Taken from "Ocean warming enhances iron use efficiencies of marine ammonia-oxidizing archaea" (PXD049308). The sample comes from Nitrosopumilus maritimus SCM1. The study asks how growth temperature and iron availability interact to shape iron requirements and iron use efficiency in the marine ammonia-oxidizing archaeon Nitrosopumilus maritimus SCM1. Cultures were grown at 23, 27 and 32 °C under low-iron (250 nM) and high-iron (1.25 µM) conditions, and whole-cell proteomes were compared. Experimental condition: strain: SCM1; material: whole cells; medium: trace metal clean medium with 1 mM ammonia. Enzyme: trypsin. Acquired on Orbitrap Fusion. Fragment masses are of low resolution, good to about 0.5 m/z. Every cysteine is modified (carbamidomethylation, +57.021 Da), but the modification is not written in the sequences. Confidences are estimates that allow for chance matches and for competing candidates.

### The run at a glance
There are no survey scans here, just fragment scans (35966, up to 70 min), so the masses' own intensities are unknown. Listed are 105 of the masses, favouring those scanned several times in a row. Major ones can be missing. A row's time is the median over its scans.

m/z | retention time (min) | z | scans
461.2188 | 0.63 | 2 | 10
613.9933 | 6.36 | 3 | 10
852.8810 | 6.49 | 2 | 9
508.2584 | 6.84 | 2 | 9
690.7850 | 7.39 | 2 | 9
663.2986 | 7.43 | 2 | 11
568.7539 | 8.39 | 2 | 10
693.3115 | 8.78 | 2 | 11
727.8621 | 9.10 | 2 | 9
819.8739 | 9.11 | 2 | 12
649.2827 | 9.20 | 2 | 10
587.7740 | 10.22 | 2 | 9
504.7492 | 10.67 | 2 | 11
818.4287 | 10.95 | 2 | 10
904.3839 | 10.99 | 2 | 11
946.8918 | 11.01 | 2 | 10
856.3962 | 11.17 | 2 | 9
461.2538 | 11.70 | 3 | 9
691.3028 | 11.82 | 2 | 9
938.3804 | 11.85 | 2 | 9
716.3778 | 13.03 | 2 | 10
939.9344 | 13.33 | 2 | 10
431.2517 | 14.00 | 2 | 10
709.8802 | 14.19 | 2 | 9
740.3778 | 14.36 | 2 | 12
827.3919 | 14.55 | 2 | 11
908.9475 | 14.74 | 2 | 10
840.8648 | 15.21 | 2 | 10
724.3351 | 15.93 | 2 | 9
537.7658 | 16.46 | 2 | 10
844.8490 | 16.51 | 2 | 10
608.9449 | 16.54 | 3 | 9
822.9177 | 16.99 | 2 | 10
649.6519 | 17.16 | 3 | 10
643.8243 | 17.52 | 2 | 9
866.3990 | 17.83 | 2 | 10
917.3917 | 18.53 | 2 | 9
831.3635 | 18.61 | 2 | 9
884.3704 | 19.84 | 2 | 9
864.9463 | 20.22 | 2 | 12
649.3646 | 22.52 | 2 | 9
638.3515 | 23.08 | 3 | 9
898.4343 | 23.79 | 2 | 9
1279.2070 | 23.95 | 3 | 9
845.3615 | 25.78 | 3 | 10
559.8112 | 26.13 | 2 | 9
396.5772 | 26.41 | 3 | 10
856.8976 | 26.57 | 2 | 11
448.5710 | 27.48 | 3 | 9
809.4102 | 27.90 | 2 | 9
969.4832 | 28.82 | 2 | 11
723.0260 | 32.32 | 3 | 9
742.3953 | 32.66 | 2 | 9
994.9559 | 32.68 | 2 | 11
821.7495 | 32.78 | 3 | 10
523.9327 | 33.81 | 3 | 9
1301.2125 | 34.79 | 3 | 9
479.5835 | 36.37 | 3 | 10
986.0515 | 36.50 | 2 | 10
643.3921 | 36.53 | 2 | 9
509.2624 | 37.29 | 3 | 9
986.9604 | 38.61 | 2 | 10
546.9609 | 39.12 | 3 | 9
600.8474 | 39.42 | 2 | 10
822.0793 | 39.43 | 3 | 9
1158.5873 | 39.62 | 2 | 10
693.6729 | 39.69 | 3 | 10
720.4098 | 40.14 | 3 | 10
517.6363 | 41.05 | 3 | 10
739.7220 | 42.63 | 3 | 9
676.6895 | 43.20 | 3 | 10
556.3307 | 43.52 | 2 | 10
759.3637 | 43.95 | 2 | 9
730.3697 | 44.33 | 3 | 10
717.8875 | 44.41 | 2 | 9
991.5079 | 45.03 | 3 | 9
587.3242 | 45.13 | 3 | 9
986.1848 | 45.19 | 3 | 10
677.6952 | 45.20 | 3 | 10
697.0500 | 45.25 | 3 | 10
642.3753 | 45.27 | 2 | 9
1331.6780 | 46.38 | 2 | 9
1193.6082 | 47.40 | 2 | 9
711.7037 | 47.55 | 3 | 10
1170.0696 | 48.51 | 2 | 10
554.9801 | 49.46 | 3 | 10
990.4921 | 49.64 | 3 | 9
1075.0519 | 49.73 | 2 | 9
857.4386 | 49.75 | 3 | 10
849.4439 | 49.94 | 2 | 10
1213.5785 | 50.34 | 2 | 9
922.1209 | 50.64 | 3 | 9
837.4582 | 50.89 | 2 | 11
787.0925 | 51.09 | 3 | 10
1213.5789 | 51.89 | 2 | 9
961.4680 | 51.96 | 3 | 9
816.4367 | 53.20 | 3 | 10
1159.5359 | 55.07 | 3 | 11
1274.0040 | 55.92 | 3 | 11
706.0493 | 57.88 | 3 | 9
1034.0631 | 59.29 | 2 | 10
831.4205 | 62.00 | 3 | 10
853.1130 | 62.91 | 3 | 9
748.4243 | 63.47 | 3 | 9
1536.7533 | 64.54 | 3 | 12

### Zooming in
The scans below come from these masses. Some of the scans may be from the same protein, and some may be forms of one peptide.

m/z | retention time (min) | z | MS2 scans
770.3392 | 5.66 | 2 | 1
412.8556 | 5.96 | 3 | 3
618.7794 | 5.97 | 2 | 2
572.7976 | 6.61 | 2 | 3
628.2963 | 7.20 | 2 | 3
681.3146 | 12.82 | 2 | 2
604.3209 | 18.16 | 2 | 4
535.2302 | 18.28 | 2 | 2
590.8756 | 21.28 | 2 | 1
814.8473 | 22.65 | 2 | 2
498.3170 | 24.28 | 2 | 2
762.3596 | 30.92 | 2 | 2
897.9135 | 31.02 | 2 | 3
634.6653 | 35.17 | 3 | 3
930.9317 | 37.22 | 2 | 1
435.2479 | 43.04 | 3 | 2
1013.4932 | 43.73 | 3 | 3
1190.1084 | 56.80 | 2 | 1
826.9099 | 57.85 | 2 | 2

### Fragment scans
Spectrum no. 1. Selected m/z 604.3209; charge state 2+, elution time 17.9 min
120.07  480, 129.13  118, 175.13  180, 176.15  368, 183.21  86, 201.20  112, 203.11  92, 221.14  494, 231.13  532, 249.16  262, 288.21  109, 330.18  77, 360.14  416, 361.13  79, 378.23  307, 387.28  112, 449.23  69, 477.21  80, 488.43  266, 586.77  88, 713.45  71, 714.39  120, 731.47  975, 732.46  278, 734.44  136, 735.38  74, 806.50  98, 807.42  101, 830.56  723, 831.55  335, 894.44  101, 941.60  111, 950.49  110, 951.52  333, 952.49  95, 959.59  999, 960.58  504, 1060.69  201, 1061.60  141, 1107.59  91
Top candidate: FTEVQDTVIR
Reliability: almost certain, 99%
Runners-up: none in contention
Protein: glycine--tRNA ligase (Nmar_0063, A9A554)
Fragment annotation: y1 = 175.13, y2 = 288.21, y3 = 387.28, y4 = 488.43, y6 = 731.47, y7 = 830.56, y8 = 959.59, y9 = 1060.69, b2 = 249.16, b3 = 378.23, b4 = 477.21, y6-H2O = 713.45, y6-NH3 = 714.39, y8-H2O = 941.60, b2-H2O = 231.13, b3-H2O = 360.14, a2 = 221.14, a4 = 449.23, b3-H2O isotope = 361.13, y6 isotope = 732.46, y7 isotope = 831.55, y8 isotope = 960.58, y9 isotope = 1061.60

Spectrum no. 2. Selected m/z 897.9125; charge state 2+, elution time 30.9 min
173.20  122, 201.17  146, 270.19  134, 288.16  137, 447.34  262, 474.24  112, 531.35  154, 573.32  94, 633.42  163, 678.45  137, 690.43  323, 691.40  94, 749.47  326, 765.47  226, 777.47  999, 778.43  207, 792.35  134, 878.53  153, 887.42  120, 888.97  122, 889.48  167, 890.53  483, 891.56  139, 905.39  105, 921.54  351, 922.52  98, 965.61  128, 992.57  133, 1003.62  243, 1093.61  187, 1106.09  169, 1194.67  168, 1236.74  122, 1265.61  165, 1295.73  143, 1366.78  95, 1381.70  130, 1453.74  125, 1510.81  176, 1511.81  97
Top candidate: IYEPDANRDSKDEDK
Reliability: about even, 55%
Runners-up: none of these - about even, 45%
Protein: Uncharacterized protein (Nmar_1241, A9A1F8), if the peptide is right
Fragment annotation: y8 = 992.57, prec-H2O++ = 888.97

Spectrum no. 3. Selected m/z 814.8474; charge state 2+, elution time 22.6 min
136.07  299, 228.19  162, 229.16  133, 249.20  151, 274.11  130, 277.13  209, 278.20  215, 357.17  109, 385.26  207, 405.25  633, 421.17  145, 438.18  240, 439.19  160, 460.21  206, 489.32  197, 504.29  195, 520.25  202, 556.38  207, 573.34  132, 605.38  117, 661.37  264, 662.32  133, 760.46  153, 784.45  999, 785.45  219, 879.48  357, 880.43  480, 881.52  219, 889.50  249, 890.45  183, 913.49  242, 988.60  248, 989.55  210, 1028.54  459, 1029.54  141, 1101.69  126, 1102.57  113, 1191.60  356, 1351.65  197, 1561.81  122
Top candidate: YNCYDEPMGNPLR
Reliability: almost certain, 99%
Runners-up: none in contention
Protein: Uncharacterized protein (Nmar_1437, A9A3S1)
Fragment annotation: y3 = 385.26, y5 = 556.38, y7 = 784.45, y8 = 913.49, y9 = 1028.54, y10 = 1191.60, y11 = 1351.65, b2 = 278.20, b3 = 438.18, b3-NH3 = 421.17, a4 = 573.34, y7 isotope = 785.45, y9 isotope = 1029.54

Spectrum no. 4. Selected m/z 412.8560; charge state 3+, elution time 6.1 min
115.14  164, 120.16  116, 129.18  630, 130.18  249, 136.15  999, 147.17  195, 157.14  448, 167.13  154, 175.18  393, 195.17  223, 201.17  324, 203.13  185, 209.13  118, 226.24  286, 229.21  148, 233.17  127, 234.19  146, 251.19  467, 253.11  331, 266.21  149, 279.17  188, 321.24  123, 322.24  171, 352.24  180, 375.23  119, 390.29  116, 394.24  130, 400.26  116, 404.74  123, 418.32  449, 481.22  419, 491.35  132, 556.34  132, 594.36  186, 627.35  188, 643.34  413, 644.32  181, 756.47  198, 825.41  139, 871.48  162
Top candidate: SDYDLSSHANK
Reliability: almost certain, 99%
Runners-up: none in contention
Protein: glycine--tRNA ligase (Nmar_0063, A9A554)
Fragment annotation: y1 = 147.17, y5 = 556.34, y6 = 643.34, y6++ = 322.24, y7 = 756.47, y7+++ = 253.11, y8 = 871.48, b2 = 203.13, b4 = 481.22, b5 = 594.36, y1-H2O = 129.18, a2 = 175.18, imm Y = 136.15, y6 isotope = 644.32

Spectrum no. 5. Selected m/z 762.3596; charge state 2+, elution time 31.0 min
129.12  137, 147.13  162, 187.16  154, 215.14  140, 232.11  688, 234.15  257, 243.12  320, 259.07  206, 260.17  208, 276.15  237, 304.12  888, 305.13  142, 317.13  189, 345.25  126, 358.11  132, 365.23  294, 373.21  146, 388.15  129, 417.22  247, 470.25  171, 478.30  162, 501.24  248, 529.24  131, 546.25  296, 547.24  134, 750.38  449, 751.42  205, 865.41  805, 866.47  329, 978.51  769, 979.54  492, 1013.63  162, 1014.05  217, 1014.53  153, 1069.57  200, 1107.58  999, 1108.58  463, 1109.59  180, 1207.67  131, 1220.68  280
Top candidate: DGMLEIDGSQIMSK
Reliability: almost certain, 99%
Runners-up: none in contention
Protein: glycine--tRNA ligase (Nmar_0063, A9A554)
Fragment annotation: y1 = 147.13, y2 = 234.15, y3 = 365.23, y4 = 478.30, y7 = 750.38, y8 = 865.41, y9 = 978.51, y10 = 1107.58, y11 = 1220.68, b3 = 304.12, b4 = 417.22, b5 = 546.25, y1-H2O = 129.12, b5-NH3 = 529.24, a3 = 276.15, b5 isotope = 547.24, y7 isotope = 751.42, y8 isotope = 866.47, y9 isotope = 979.54, y10 isotope = 1108.58

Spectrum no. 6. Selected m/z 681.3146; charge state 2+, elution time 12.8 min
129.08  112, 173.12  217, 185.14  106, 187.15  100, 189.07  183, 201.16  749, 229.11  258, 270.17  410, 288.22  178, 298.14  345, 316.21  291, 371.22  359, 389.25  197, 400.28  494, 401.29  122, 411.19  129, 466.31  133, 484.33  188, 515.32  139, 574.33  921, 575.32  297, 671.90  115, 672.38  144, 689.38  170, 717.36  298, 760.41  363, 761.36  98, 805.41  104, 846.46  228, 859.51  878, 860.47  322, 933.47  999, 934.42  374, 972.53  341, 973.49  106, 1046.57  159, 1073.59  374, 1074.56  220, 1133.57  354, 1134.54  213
Top candidate: DISLSESDDPQR
Reliability: almost certain, 99%
Runners-up: none in contention
Protein: Uncharacterized protein (Nmar_1437, A9A3S1)
Fragment annotation: y3 = 400.28, y4 = 515.32, y6 = 717.36, y7 = 846.46, y8 = 933.47, y9 = 1046.57, y10 = 1133.57, b2 = 229.11, b3 = 316.21, b3-H2O = 298.14, b4-H2O = 411.19, a2 = 201.16, a3 = 288.22, prec-H2O++ = 672.38, y8 isotope = 934.42, y10 isotope = 1134.54

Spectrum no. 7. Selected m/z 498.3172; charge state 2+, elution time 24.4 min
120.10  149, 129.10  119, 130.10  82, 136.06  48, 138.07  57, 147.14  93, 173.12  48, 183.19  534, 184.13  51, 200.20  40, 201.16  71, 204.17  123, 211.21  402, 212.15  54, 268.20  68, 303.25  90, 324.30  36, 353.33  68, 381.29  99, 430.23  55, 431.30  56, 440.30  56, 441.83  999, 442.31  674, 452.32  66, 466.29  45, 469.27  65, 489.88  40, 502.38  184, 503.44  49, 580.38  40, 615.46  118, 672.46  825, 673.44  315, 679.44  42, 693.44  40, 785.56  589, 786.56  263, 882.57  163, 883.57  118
Top candidate: LPLGIAQVGK
Reliability: almost certain, 99%
Runners-up: none in contention
Protein: glycine--tRNA ligase (Nmar_0063, A9A554)
Fragment annotation: y1 = 147.14, y2 = 204.17, y3 = 303.25, y4 = 431.30, y5 = 502.38, y6 = 615.46, y7 = 672.46, y8 = 785.56, y9 = 882.57, y9++ = 441.83, b2 = 211.21, b3 = 324.30, b4 = 381.29, b7 = 693.44, y1-H2O = 129.10, a2 = 183.19, a4 = 353.33, a5 = 466.29, y5 isotope = 503.44, y7 isotope = 673.44, y8 isotope = 786.56, y9 isotope = 883.57

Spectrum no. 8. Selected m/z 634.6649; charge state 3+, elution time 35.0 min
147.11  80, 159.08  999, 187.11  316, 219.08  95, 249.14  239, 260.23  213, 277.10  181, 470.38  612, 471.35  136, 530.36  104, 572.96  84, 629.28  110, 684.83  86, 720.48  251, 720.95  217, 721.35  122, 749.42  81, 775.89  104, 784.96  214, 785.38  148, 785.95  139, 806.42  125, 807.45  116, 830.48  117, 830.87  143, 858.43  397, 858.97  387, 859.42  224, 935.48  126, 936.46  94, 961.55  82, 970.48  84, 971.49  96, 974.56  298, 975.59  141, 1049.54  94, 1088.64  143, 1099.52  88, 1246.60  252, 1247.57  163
Top candidate: SVFEASGHLGNFADPIIK
Reliability: almost certain, 99%
Runners-up: none in contention
Protein: glycine--tRNA ligase (Nmar_0063, A9A554)
Fragment annotation: y1 = 147.11, y2 = 260.23, y4 = 470.38, y9 = 974.56, y13++ = 684.83, y14++ = 720.48, y15++ = 784.96, y16++ = 858.43, y16+++ = 572.96, b2 = 187.11, b11 = 1099.52, b12 = 1246.60, y15-H2O++ = 775.89, a2 = 159.08, y4 isotope = 471.35, y9 isotope = 975.59, b12 isotope = 1247.57

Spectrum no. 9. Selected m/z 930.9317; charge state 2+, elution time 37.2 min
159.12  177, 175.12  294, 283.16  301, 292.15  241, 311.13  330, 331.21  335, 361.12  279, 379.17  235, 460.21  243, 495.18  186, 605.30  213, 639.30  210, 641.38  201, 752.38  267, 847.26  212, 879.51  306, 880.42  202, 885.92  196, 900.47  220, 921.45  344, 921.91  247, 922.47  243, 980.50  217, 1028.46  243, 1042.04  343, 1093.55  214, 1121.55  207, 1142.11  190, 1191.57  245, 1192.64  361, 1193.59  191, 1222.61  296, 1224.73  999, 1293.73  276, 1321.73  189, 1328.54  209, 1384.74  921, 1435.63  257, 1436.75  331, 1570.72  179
Top candidate: EFYQAEIEVFCNPSK
Reliability: almost certain, 99%
Runners-up: none in contention
Protein: glycine--tRNA ligase (Nmar_0063, A9A554)
Fragment annotation: y3 = 331.21, y5 = 605.30, y6 = 752.38, y8 = 980.50, y9 = 1093.55, y10 = 1222.61, y11 = 1293.73, b5 = 639.30, prec-H2O++ = 921.45

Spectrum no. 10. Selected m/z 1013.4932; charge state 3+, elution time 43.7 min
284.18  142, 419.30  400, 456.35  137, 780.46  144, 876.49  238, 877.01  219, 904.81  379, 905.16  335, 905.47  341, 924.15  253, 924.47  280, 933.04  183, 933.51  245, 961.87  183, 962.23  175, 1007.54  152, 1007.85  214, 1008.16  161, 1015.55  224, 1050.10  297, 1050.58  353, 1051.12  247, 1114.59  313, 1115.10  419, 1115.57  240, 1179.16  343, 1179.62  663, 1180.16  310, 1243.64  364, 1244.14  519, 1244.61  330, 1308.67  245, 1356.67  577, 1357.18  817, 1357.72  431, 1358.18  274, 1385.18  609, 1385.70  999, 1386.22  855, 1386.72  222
Top candidate: VGIGPEEEEAYLRPETCQSIFVDFPR
Reliability: highly likely, 90%
Runners-up: none in contention
Protein: glycine--tRNA ligase (Nmar_0063, A9A554)
Fragment annotation: y3 = 419.30, y6 = 780.46, y15++ = 933.04, y17++ = 1050.10, y18++ = 1114.59, y19++ = 1179.16, y20++ = 1243.64, y22++ = 1356.67, y22+++ = 904.81, y23++ = 1385.18, y24+++ = 961.87, y14++ or y7-NH3 = 876.49, y15-H2O++ or y23+++ = 924.15, prec-H2O+++ = 1007.85

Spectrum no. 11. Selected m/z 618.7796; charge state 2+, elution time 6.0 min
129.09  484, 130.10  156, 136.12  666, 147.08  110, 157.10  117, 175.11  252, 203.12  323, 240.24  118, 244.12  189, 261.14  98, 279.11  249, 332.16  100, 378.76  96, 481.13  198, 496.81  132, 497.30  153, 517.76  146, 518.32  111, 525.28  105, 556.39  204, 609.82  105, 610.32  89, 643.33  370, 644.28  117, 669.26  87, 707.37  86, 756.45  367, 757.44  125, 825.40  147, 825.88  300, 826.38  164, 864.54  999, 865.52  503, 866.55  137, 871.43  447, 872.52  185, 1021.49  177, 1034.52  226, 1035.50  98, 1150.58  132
Same neutral mass as scan 4, in a different charge state and at about the same time. The peaks in common include scan 4's b2, b4, y1, y5, y6, y7 and y8.
Top candidate: SDYDLSSHANK
Reliability: almost certain, 99%
Runners-up: none in contention
Protein: glycine--tRNA ligase (Nmar_0063, A9A554)
Fragment annotation: y1 = 147.08, y2 = 261.14, y3 = 332.16, y5 = 556.39, y6 = 643.33, y7 = 756.45, y7++ = 378.76, y8 = 871.43, y9 = 1034.52, y9++ = 517.76, b2 = 203.12, b4 = 481.13, y1-H2O = 129.09, y2-NH3 = 244.12, a2 = 175.11, prec-H2O++ = 609.82, imm Y = 136.12, y6 isotope = 644.28, y7 isotope = 757.44, y8 isotope = 872.52, y9 isotope = 1035.50

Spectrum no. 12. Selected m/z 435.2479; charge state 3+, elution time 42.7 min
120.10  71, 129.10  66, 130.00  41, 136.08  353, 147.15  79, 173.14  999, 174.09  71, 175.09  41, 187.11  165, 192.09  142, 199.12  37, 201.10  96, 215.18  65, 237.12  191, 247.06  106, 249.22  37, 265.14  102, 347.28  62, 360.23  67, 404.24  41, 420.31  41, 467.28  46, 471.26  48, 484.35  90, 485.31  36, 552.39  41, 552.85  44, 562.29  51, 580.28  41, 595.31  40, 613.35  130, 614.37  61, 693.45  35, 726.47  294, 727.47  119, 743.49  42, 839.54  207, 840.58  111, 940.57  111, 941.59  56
Top candidate: SLYTILEHSLK
Reliability: almost certain, 99%
Runners-up: none in contention
Protein: glycine--tRNA ligase (Nmar_0063, A9A554)
Fragment annotation: y1 = 147.15, y3 = 347.28, y4 = 484.35, y5 = 613.35, y6 = 726.47, y7 = 839.54, y7++ = 420.31, y8 = 940.57, y9++ = 552.39, b2 = 201.10, y1-H2O = 129.10, y4-NH3 = 467.28, y5-H2O = 595.31, a2 = 173.14, y6-H2O+++ or y6-NH3+++ = 237.12, imm Y = 136.08, y4 isotope = 485.31, y5 isotope = 614.37, y6 isotope = 727.47, y7 isotope = 840.58, y8 isotope = 941.59

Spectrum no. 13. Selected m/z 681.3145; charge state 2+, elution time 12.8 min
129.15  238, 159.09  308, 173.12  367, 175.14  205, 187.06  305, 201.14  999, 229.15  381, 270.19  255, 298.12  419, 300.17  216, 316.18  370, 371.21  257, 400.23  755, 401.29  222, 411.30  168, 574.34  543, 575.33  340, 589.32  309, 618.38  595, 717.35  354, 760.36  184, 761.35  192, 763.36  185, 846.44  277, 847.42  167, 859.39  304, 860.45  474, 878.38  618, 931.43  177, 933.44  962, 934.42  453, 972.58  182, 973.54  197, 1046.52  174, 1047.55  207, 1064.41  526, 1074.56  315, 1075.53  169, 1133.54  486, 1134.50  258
Same precursor as scan 6 and at about the same time. Recurring here: scan 6's b2, b3, y3, y6, y7, y8, y9 and y10.
Top candidate: DISLSESDDPQR
Reliability: almost certain, 99%
Runners-up: none in contention
Protein: Uncharacterized protein (Nmar_1437, A9A3S1)
Fragment annotation: y1 = 175.14, y3 = 400.23, y6 = 717.35, y7 = 846.44, y8 = 933.44, y9 = 1046.52, y10 = 1133.54, b2 = 229.15, b3 = 316.18, b8 = 847.42, b3-H2O = 298.12, b4-H2O = 411.30, a2 = 201.14, y8 isotope = 934.42, y10 isotope = 1134.50

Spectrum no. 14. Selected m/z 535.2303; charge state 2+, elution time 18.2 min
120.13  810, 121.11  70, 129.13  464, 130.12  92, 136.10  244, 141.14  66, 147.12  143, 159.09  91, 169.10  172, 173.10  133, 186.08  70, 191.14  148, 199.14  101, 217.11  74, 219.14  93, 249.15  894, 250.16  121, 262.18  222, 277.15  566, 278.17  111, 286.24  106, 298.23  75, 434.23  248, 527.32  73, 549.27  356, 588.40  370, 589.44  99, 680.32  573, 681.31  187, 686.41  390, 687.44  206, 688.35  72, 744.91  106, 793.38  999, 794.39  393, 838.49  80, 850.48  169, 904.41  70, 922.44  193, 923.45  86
Top candidate: FEIMDGDDK
Reliability: almost certain, 99%
Runners-up: none in contention
Protein: glycine--tRNA ligase (Nmar_0063, A9A554)
Fragment annotation: y1 = 147.12, y2 = 262.18, y4 = 434.23, y5 = 549.27, y6 = 680.32, y7 = 793.38, y8 = 922.44, b2 = 277.15, y1-H2O = 129.13, y8-H2O = 904.41, a2 = 249.15, y6 isotope = 681.31, y7 isotope = 794.39

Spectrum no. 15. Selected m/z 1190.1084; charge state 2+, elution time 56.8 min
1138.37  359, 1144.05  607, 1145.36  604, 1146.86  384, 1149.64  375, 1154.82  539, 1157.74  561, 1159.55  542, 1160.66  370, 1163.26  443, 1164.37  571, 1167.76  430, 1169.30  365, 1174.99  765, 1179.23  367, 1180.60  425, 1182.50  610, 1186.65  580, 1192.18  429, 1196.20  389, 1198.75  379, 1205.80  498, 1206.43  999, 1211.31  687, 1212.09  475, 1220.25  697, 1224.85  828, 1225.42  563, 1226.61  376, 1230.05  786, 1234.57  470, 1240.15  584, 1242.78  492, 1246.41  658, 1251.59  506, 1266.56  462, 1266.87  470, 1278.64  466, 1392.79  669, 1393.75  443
Top candidate: TFAKVETSGENSRIGHEFTLR
Reliability: about even, 60%
Runners-up: none of these - about even, 40%
Protein: Uncharacterized protein (Nmar_1241, A9A1F8), if the peptide is right
Fragment annotation: b12 = 1251.59

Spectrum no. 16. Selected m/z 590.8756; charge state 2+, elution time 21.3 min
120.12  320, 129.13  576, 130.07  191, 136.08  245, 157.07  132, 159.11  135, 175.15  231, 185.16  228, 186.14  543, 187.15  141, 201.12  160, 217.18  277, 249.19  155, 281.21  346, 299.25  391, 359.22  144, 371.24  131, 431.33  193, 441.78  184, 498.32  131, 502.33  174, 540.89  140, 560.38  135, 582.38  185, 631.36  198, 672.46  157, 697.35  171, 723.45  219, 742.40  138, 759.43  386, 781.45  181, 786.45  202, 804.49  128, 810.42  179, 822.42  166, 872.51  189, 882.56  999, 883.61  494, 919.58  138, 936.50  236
Against scan 7, this peptide measures about 185.12 Da heavier. The peaks in common include that scan's y4, y5, y7, y9 and y9++.
Top candidate: GKLPLGIAQVGK
Reliability: highly likely, 90%
Runners-up: none in contention
Protein: glycine--tRNA ligase (Nmar_0063, A9A554)
Fragment annotation: y4 = 431.33, y5 = 502.33, y7 = 672.46, y9 = 882.56, y9++ = 441.78, y10++ = 498.32, b2 = 186.14, b3 = 299.25, y1-H2O = 129.13, b3-H2O = 281.21, y9 isotope = 883.61

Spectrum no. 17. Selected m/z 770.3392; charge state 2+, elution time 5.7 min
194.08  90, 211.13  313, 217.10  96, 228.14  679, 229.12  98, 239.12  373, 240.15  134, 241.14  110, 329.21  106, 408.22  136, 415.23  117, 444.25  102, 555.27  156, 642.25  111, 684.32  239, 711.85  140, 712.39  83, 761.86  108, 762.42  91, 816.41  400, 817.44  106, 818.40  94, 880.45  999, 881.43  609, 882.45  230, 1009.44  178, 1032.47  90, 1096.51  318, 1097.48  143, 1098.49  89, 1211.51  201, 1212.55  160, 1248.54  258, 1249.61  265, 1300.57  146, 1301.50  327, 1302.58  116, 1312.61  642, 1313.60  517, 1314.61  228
Top candidate: VQTDSEPVEM[Oxidation]TCK
Reliability: almost certain, 99%
Runners-up: none in contention
Protein: glycine--tRNA ligase (Nmar_0063, A9A554)
Fragment annotation: y3 = 408.22, y4 = 555.27, y5 = 684.32, y7 = 880.45, y8 = 1009.44, y9 = 1096.51, y10 = 1211.51, y11 = 1312.61, b2 = 228.14, b3 = 329.21, b4 = 444.25, y12-H2O++ = 711.85, b2-NH3 = 211.13, b6-H2O = 642.25, y7 isotope = 881.43, y9 isotope = 1097.48, y10 isotope = 1212.55, y11 isotope = 1313.60

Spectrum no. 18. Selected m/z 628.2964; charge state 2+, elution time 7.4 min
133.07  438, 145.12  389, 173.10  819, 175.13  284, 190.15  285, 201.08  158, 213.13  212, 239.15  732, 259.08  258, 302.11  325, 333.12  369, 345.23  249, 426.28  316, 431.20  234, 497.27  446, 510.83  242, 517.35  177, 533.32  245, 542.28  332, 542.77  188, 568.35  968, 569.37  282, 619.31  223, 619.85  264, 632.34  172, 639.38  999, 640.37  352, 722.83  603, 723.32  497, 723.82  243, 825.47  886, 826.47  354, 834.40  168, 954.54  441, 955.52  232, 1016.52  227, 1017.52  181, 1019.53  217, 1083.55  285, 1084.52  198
Top candidate: TAEEWAAAHNR
Reliability: almost certain, 99%
Runners-up: none in contention
Protein: Heat shock protein DnaJ domain protein (Nmar_1767, A9A3W3)
Fragment annotation: y1 = 175.13, y3 = 426.28, y4 = 497.27, y5 = 568.35, y6 = 639.38, y7 = 825.47, y8 = 954.54, y9 = 1083.55, y9++ = 542.28, b2 = 173.10, b3 = 302.11, b4 = 431.20, a2 = 145.12, prec-H2O++ = 619.31, y5 isotope = 569.37, y6 isotope = 640.37, y7 isotope = 826.47, y8 isotope = 955.52, y9 isotope = 1084.52

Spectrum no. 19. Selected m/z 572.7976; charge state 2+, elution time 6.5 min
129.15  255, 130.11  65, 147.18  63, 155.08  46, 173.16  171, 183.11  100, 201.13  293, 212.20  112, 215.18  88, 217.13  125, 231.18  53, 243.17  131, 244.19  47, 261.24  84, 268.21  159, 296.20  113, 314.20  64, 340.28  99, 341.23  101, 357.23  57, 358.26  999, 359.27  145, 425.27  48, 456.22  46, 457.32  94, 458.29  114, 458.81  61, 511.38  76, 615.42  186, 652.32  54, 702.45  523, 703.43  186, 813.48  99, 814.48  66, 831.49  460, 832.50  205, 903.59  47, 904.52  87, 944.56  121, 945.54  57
Top candidate: EAIESGTVPNK
Reliability: almost certain, 99%
Runners-up: none in contention
Protein: glycine--tRNA ligase (Nmar_0063, A9A554)
Fragment annotation: y1 = 147.18, y2 = 261.24, y3 = 358.26, y4 = 457.32, y6 = 615.42, y7 = 702.45, y8 = 831.49, y9 = 944.56, b2 = 201.13, b3 = 314.20, y1-H2O = 129.15, y2-H2O = 243.17, y3-H2O = 340.28, y3-NH3 = 341.23, y8-H2O = 813.48, b2-H2O = 183.11, b3-H2O = 296.20, b4-H2O = 425.27, a2 = 173.16, y3 isotope = 359.27, y7 isotope = 703.43, y8 isotope = 832.50, y9 isotope = 945.54

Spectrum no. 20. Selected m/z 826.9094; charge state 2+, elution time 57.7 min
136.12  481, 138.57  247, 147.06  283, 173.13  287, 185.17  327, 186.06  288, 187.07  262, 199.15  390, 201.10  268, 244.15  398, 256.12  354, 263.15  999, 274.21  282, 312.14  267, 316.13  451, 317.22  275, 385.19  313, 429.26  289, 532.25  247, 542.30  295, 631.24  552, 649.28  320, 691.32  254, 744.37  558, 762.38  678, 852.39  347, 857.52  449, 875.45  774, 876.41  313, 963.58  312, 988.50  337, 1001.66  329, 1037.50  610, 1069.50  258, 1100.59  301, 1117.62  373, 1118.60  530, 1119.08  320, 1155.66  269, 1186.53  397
Top candidate: ISDMDSILLESVSFP
Reliability: almost certain, 99%
Runners-up: none in contention
Protein: glycine--tRNA ligase (Nmar_0063, A9A554)
Fragment annotation: y2 = 263.15, b2 = 201.10, b3 = 316.13, b6 = 649.28, b7 = 762.38, b8 = 875.45, b9 = 988.50, b10 = 1117.62, b4-H2O = 429.26, b6-H2O = 631.24, b7-H2O = 744.37, a2 = 173.13, b8 isotope = 876.41

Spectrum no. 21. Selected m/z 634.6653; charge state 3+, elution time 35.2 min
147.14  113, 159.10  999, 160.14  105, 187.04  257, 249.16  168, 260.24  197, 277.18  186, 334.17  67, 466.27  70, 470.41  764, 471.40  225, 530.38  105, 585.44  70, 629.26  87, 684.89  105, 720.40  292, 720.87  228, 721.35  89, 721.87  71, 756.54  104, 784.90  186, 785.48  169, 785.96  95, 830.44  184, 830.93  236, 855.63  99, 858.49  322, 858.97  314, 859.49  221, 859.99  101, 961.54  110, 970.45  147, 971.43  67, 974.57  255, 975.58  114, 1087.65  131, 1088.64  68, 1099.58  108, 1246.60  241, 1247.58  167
Same precursor as scan 8 and at about the same time. Recurring here: that scan's y1, y2, y4, y9, y13++, y14++, y15++ and y16++.
Top candidate: SVFEASGHLGNFADPIIK
Reliability: almost certain, 99%
Runners-up: none in contention
Protein: glycine--tRNA ligase (Nmar_0063, A9A554)
Fragment annotation: y1 = 147.14, y2 = 260.24, y4 = 470.41, y5 = 585.44, y9 = 974.57, y10 = 1087.65, y13++ = 684.89, y14++ = 720.40, y15++ = 784.90, y16++ = 858.49, b3 = 334.17, b11 = 1099.58, b12 = 1246.60, b15-H2O++ = 756.54, a2 = 159.10, b2 or y3++ = 187.04, y4 isotope = 471.40, y9 isotope = 975.58, y10 isotope = 1088.64, b12 isotope = 1247.58

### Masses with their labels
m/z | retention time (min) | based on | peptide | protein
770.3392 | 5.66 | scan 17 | VQTDSEPVEM[Oxidation]TCK | glycine--tRNA ligase (A9A554)
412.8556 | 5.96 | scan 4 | SDYDLSSHANK | glycine--tRNA ligase (A9A554)
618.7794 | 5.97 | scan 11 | SDYDLSSHANK | glycine--tRNA ligase (A9A554)
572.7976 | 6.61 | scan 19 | EAIESGTVPNK | glycine--tRNA ligase (A9A554)
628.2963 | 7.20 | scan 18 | TAEEWAAAHNR | Heat shock protein DnaJ domain protein (A9A3W3)
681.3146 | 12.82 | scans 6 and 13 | DISLSESDDPQR | Uncharacterized protein (A9A3S1)
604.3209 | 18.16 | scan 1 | FTEVQDTVIR | glycine--tRNA ligase (A9A554)
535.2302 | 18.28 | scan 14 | FEIMDGDDK | glycine--tRNA ligase (A9A554)
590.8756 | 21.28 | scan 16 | GKLPLGIAQVGK | glycine--tRNA ligase (A9A554)
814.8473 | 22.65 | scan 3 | YNCYDEPMGNPLR | Uncharacterized protein (A9A3S1)
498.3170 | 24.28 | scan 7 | LPLGIAQVGK | glycine--tRNA ligase (A9A554)
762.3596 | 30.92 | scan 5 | DGMLEIDGSQIMSK | glycine--tRNA ligase (A9A554)
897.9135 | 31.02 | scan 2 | IYEPDANRDSKDEDK (uncertain) | Uncharacterized protein (A9A1F8), if the peptide is right
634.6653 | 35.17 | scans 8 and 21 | SVFEASGHLGNFADPIIK | glycine--tRNA ligase (A9A554)
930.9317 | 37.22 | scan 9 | EFYQAEIEVFCNPSK | glycine--tRNA ligase (A9A554)
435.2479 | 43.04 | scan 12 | SLYTILEHSLK | glycine--tRNA ligase (A9A554)
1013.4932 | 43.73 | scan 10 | VGIGPEEEEAYLRPETCQSIFVDFPR | glycine--tRNA ligase (A9A554)
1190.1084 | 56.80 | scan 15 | TFAKVETSGENSRIGHEFTLR (uncertain) | Uncharacterized protein (A9A1F8), if the peptide is right
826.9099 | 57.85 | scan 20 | ISDMDSILLESVSFP | glycine--tRNA ligase (A9A554)

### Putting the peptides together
- Scans 1, 4, 5, 7, 8, 9, 10, 11, 12, 14, 16, 17, 19, 20 and 21: 13 peptides of glycine--tRNA ligase (Nmar_0063, A9A554). These scans cover residues 56-87, 148-173, 180-191, 208-222, 229-262, 323-333, 338-346, 361-371 and 471-485 of its 485 residues.
- Scans 3, 6 and 13: 2 peptides of Uncharacterized protein (Nmar_1437, A9A3S1). These scans cover residues 159-183 of its 311 residues.